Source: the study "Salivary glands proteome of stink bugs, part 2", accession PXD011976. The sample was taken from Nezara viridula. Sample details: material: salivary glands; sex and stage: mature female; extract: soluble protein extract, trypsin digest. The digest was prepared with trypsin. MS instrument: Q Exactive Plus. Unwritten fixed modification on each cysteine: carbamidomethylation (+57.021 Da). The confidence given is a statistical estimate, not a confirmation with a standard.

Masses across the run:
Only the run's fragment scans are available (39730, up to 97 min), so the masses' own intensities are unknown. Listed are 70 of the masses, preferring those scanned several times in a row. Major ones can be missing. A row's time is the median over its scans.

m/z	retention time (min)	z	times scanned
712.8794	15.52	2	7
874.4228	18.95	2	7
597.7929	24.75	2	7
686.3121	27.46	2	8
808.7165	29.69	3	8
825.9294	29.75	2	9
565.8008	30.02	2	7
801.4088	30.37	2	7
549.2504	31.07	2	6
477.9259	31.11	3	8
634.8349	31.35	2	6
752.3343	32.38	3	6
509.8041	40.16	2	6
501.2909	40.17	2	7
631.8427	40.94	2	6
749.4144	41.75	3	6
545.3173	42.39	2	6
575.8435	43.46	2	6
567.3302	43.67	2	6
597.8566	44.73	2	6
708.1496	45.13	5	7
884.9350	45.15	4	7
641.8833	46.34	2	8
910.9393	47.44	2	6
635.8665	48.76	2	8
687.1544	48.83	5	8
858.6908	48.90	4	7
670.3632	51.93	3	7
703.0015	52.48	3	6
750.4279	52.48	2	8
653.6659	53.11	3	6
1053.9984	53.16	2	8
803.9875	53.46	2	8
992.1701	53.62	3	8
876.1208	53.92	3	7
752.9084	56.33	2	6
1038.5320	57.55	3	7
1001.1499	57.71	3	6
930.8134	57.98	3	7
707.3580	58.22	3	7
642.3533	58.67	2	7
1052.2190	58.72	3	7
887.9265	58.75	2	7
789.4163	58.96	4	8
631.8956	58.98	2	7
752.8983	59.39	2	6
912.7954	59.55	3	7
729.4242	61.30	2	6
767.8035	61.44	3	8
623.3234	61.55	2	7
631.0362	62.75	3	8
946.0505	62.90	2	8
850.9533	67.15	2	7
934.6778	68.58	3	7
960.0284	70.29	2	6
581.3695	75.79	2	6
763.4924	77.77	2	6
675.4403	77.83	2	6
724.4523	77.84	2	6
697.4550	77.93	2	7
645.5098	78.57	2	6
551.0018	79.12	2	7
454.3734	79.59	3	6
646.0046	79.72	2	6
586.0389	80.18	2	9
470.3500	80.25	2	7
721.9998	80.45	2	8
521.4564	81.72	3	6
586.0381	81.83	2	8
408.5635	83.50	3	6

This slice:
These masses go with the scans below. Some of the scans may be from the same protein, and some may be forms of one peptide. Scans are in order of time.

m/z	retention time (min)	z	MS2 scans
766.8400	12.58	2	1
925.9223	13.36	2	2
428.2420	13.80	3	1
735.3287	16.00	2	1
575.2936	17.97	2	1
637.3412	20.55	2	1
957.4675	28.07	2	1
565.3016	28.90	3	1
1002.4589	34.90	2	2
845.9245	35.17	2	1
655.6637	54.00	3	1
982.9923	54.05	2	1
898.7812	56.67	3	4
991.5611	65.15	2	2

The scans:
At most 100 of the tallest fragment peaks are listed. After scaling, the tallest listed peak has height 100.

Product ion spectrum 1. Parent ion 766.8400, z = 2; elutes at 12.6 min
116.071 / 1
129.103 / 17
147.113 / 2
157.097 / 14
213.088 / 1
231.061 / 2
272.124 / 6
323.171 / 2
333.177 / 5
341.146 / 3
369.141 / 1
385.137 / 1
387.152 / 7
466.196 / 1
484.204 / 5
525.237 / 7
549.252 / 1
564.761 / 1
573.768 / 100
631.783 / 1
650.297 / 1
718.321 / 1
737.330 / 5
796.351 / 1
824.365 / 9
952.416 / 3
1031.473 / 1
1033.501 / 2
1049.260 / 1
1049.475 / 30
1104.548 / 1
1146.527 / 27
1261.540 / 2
Peak labels: a2 (129.103); y1 (147.113); b2 (157.097); int(DP) (213.088); int(DD) (231.061); b3 (272.124); int(PPQ) (323.171); y3 (333.177); b4-H2O (369.141); b4 (387.152); b5-H2O (466.196); b5 (484.204); y10++ (525.237); y5 (549.252); y11-H2O++ (564.761); y11++ (573.768); y6 (650.297); y7 (737.330); b8 (796.351); y8 (824.365); y9 (952.416); y10-H2O (1031.473); y10 (1049.475); y11 (1146.527)
First choice: GVDDPPQSSTSEGEK
How sure: 0.99
Alternatives: none in contention
Protein: Molecular chaperone prefoldin subunit 2 (NEZAVI_LOCUS2855, A0A9P0EBL2)

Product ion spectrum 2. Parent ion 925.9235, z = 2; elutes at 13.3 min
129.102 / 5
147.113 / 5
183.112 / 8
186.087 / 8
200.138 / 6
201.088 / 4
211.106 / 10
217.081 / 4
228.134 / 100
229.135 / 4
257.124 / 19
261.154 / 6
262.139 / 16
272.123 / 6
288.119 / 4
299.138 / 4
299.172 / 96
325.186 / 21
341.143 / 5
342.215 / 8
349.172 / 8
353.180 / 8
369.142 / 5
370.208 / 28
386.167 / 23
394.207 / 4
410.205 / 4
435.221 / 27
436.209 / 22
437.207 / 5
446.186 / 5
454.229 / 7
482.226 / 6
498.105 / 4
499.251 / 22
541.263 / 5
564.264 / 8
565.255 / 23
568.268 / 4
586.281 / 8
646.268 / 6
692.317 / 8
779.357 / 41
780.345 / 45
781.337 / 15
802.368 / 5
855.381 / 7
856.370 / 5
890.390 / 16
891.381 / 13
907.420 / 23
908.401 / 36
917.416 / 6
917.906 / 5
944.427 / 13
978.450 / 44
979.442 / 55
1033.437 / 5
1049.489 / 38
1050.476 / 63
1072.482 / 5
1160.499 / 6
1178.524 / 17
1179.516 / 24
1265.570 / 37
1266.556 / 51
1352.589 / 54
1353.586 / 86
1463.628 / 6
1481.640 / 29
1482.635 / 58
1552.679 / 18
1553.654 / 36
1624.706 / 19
Peak labels: no ion series assigned
First choice: unassigned

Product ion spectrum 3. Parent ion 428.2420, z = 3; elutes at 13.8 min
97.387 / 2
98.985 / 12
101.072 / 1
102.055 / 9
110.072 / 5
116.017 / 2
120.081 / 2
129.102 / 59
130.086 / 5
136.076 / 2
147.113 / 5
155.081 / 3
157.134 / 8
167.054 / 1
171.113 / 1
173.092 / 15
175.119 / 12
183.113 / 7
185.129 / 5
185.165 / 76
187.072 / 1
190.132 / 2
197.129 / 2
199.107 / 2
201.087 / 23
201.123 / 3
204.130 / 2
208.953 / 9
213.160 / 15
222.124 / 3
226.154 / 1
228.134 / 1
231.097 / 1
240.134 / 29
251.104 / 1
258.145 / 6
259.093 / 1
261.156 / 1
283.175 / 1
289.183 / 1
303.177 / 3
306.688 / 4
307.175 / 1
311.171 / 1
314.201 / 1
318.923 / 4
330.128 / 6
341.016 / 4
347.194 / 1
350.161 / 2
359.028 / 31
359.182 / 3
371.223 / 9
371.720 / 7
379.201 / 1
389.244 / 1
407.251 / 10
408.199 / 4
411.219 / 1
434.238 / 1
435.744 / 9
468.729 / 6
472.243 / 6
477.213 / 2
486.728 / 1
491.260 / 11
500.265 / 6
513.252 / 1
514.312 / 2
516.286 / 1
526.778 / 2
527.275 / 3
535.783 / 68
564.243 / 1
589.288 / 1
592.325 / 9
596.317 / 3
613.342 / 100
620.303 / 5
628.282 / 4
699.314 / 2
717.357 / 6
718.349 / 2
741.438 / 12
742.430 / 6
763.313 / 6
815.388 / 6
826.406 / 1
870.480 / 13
Peak labels: imm Q (101.072); imm E (102.055); int(IA-CO) (157.134); int(AE-CO) (173.092); y1 (175.119); int(IA) (185.129); a2 (185.165); int(AE) (201.087); b2 (213.160); int(KP) (226.154); int(VQ) (228.134); int(EE-CO) (231.097); int(EK-H2O) (240.134); int(EK) (258.145); int(EE) (259.093); y2 (303.177); y5++ (307.175); int(PNV) (311.171); int(AEE) (330.128); y6++ (371.223); y7++ (435.744); y8-H2O++ (491.260); y8++ (500.265); y4 (516.286); y9-H2O++ (526.778); y9-NH3++ (527.275); y9++ (535.783); y10++ (592.325); y5-NH3 (596.317); y5 (613.342); y6 (741.438); y7 (870.480)
First choice: VIAEEKPNVQR
How sure: 0.99
Alternatives: none in contention
Protein: C2H2-type domain-containing protein (NEZAVI_LOCUS15556, A0A9P0MXK1)

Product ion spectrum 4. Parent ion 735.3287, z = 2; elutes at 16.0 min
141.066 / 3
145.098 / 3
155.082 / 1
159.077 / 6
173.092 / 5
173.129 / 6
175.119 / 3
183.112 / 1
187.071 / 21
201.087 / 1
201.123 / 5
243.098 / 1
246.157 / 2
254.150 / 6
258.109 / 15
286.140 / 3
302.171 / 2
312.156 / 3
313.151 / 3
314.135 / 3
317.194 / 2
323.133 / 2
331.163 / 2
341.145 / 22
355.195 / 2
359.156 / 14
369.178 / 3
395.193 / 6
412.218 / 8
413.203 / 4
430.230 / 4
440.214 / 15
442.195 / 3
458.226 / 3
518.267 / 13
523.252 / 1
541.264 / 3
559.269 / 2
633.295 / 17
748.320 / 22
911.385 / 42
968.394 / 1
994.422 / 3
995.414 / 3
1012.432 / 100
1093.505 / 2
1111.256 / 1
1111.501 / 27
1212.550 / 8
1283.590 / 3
Peak labels: int(AT-CO) (145.098); int(AT-H2O) (155.082); a2 (159.077); int(AT) (173.092); int(TV-CO) (173.129); y1 (175.119); int(TV-H2O) (183.112); b2 (187.071); int(EA) (201.087); int(TV) (201.123); y2 (246.157); b3 (258.109); int(TVT) (302.171); y3 (317.194); a4 (331.163); b4-H2O (341.145); b4 (359.156); a5 (430.230); b5-H2O (440.214); b5 (458.226); y5 (518.267); b6-H2O (541.264); b6 (559.269); y6 (633.295); y7 (748.320); y8 (911.385); y9-H2O (994.422); y9-NH3 (995.414); y9 (1012.432); y10 (1111.501); y11 (1212.550); y12 (1283.590)
First choice: GEATVTYDDSNAAR
How sure: 0.99
Alternatives: none in contention
Protein: RNA-binding protein cabeza (NEZAVI_LOCUS9291, A0A9P0HDH0)

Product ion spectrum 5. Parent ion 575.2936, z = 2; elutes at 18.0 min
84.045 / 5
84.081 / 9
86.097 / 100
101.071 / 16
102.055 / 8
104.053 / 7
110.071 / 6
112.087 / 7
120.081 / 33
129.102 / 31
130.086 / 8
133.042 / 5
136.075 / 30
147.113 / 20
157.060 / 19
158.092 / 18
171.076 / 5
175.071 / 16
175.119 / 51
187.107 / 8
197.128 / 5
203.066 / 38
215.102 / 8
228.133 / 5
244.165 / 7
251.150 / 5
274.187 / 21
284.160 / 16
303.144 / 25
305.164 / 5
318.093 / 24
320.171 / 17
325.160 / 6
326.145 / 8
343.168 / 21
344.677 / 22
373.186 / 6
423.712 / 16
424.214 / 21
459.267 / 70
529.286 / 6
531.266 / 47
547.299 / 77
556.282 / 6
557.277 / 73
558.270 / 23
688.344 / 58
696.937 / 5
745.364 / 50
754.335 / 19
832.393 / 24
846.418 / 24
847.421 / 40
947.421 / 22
Peak labels: no ion series assigned
First choice: not identified

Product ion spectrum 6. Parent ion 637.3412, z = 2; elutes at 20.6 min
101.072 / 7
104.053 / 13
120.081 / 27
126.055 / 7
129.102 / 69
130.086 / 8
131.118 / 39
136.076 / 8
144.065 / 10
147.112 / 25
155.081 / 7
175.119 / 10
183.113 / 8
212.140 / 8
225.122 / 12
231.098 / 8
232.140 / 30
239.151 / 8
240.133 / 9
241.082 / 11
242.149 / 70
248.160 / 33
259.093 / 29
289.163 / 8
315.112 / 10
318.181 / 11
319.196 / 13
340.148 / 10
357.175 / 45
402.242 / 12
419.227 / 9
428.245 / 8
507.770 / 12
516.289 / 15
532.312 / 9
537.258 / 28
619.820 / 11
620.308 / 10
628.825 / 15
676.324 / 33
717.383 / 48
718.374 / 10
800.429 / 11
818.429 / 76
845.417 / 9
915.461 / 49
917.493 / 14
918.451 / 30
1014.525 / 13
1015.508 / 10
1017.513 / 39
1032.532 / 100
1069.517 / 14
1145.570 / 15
Peak labels: imm Q (101.072); y1-H2O (129.102); y1-NH3 (130.086); y1 (147.112); b2-NH3 (225.122); b2 (242.149); b3-NH3 (340.148); b3 (357.175); y5 (419.227); y11-H2O++ (507.770); y6 (532.312); parent-NH3++ (628.825); y8 (717.383); y9-H2O (800.429); y9 (818.429); y10 (917.493); y11-H2O (1014.525); y11-NH3 (1015.508); y11 (1032.532)
First choice: LQDVTGQLGGSAK
How sure: 0.99
Alternatives: none in contention
Protein: Bromodomain-containing protein 2 (NEZAVI_LOCUS10977, A0A9P0HGH2)

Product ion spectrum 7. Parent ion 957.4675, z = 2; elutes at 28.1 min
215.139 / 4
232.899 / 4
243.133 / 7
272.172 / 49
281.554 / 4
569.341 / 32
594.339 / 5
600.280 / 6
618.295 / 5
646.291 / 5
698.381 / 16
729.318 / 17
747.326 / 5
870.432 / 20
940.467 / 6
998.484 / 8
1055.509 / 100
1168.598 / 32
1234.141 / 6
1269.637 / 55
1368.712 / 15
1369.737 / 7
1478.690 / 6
Peak labels: no ion series assigned
First choice: no reliable match

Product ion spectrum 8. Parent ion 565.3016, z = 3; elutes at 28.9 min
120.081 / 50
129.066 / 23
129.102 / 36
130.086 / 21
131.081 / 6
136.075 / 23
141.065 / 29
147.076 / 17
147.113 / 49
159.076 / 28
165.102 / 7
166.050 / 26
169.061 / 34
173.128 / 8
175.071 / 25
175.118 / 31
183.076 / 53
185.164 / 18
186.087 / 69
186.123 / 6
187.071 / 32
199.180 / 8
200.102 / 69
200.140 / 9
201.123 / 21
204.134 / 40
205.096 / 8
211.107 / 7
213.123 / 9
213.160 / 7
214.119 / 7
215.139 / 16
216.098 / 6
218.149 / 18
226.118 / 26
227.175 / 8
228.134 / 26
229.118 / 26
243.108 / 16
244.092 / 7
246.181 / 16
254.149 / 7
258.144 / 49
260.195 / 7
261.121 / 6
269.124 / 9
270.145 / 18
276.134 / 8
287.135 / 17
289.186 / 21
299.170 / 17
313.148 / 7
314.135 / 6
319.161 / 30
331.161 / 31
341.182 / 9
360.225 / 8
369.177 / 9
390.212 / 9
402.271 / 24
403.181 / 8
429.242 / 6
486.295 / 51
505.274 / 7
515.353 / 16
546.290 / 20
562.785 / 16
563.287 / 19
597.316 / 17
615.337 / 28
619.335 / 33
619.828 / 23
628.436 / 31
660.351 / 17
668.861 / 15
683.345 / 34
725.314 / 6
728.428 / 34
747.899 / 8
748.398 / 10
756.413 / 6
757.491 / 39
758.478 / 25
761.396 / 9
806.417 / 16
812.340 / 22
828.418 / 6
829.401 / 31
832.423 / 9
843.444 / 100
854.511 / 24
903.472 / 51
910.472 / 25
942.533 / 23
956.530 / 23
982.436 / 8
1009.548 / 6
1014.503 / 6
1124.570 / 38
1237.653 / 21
Peak labels: no ion series assigned
First choice: unassigned
Part of the spectrum fits: ADGQELLLAAK [z=2] - y1 (147.113); b2 (187.071); y2 (218.149); b3 (244.092); y3 (289.186); y4 (402.271); y5 (515.353); y6 (628.436)

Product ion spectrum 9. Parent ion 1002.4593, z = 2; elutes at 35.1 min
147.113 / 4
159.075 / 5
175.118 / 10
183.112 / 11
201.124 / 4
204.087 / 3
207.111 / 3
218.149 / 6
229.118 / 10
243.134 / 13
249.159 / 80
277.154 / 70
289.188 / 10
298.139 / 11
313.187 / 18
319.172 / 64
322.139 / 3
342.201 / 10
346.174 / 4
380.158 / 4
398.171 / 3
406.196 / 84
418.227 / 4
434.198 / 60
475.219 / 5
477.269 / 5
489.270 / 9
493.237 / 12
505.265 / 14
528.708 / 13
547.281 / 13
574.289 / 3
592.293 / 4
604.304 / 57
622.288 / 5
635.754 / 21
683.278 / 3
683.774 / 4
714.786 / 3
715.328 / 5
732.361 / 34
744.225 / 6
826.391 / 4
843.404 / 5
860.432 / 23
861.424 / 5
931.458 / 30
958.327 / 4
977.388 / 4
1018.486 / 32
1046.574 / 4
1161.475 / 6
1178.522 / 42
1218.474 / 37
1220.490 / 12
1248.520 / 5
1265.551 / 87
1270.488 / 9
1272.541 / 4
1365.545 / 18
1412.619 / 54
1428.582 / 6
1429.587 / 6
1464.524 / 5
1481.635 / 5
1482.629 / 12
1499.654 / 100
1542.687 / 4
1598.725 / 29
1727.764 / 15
Peak labels: no ion series assigned
First choice: unidentified

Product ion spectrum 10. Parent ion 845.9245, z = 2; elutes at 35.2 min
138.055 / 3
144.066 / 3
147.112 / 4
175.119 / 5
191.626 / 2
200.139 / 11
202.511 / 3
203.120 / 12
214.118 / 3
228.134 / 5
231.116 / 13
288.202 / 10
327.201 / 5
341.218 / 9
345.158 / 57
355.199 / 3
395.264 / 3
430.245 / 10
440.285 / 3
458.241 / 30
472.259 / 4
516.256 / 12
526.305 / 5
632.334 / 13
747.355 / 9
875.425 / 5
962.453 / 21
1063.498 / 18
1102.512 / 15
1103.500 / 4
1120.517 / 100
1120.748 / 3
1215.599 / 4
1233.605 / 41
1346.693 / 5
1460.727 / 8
Peak labels: y1 (175.119); int(NL-CO) (200.139); a2 (203.120); int(VN) (214.118); int(NL) (228.134); b2 (231.116); y2 (288.202); int(VNL) (327.201); int(NLL) (341.218); b3 (345.158); a4 (430.245); int(VNLL) (440.285); b4 (458.241); y5 (632.334); y6 (747.355); y7 (875.425); y8 (962.453); y9 (1063.498); y10-H2O (1102.512); y10-NH3 (1103.500); y10 (1120.517); y11-H2O (1215.599); y11 (1233.605); y12 (1346.693); y13 (1460.727)
First choice: MVNLLGTSQDSQELR
How sure: 0.99
Alternatives: none in contention
Protein: Uncharacterized protein (NEZAVI_LOCUS5408, A0A9P0EDX4)

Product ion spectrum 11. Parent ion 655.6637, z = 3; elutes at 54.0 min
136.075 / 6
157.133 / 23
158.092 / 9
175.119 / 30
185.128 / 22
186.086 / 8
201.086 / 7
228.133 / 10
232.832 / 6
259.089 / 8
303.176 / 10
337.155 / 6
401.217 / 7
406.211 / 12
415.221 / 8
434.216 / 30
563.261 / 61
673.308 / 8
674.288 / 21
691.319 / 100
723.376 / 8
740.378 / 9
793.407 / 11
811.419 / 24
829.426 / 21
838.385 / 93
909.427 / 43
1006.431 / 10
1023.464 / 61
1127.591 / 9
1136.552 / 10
Peak labels: a2 (157.133); y1-NH3 (158.092); y1 (175.119); b2 (185.128); int(NA) (186.086); int(AE) (201.086); int(LN) (228.133); int(EE) (259.089); y2 (303.176); y5-H2O++ (337.155); y3 (434.216); y4 (563.261); y5-H2O (673.308); y5-NH3 (674.288); y5 (691.319); b7-H2O (740.378); b8-H2O (811.419); b8 (829.426); y6 (838.385); y7 (909.427); y8-NH3 (1006.431); y8 (1023.464); b11 (1127.591); y9 (1136.552)
First choice: LAEELTTALNAFQEMQR
How sure: 0.99
Alternatives: none in contention
Protein: Uncharacterized protein (NEZAVI_LOCUS5408, A0A9P0EDX4)

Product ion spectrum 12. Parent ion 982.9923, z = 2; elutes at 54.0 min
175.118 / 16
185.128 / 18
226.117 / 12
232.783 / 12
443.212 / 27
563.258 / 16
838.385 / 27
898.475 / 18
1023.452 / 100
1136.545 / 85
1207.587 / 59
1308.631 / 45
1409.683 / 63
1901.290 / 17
Same neutral mass as scan 11, at another charge and at about the same time. Recurring here: scan 11's b2, y1, y4, y6, y8 and y9.
Peak labels: y1 (175.118); b2 (185.128); b4 (443.212); y4 (563.258); y6 (838.385); y8 (1023.452); y9 (1136.545); y10 (1207.587); y11 (1308.631); y12 (1409.683)
First choice: LAEELTTALNAFQEMQR
How sure: 0.99
Alternatives: none in contention
Protein: Uncharacterized protein (NEZAVI_LOCUS5408, A0A9P0EDX4)

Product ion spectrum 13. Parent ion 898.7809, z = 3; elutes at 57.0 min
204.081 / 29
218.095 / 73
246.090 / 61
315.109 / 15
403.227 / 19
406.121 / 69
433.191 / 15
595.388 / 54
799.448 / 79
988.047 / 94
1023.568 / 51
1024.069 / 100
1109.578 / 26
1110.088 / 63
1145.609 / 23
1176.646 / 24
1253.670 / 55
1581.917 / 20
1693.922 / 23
Peak labels: no ion series assigned
First choice: unknown

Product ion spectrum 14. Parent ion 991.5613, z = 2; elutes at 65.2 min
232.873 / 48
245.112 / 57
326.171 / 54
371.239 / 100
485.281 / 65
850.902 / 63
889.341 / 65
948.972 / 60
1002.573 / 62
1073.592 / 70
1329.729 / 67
Peak labels: int(PDL) (326.171); y3 (371.239); y4 (485.281); y8 (1002.573); y9 (1073.592); y11 (1329.729)
First choice: LTPDLIQQALQYINPVR
How sure: 0.90
Alternatives: none in contention
Protein: Probable U2 small nuclear ribonucleoprotein A' (NEZAVI_LOCUS5327, A0A9P0EII2)

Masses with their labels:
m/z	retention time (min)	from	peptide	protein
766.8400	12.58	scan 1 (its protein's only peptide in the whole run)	GVDDPPQSSTSEGEK	Molecular chaperone prefoldin subunit 2 (A0A9P0EBL2) (rests on one peptide)
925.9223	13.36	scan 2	unassigned	-
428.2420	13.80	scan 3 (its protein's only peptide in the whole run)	VIAEEKPNVQR	C2H2-type domain-containing protein (A0A9P0MXK1) (rests on one peptide)
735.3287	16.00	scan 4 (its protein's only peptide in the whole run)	GEATVTYDDSNAAR	RNA-binding protein cabeza (A0A9P0HDH0) (rests on one peptide)
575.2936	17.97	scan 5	unassigned	-
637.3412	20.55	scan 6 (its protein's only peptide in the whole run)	LQDVTGQLGGSAK	Bromodomain-containing protein 2 (A0A9P0HGH2) (rests on one peptide)
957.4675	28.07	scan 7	unassigned	-
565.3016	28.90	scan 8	unassigned	-
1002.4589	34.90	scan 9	unassigned	-
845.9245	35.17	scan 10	MVNLLGTSQDSQELR	Uncharacterized protein (A0A9P0EDX4)
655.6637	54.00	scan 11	LAEELTTALNAFQEMQR	Uncharacterized protein (A0A9P0EDX4)
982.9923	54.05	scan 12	LAEELTTALNAFQEMQR	Uncharacterized protein (A0A9P0EDX4)
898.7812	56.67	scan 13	unassigned	-
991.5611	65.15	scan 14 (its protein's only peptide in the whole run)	LTPDLIQQALQYINPVR	Probable U2 small nuclear ribonucleoprotein A' (A0A9P0EII2) (rests on one peptide)

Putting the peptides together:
- Scans 10, 11 and 12: 2 peptides of Uncharacterized protein (NEZAVI_LOCUS5408, A0A9P0EDX4). These scans cover residues 43-57 and 103-119 of its 284 residues.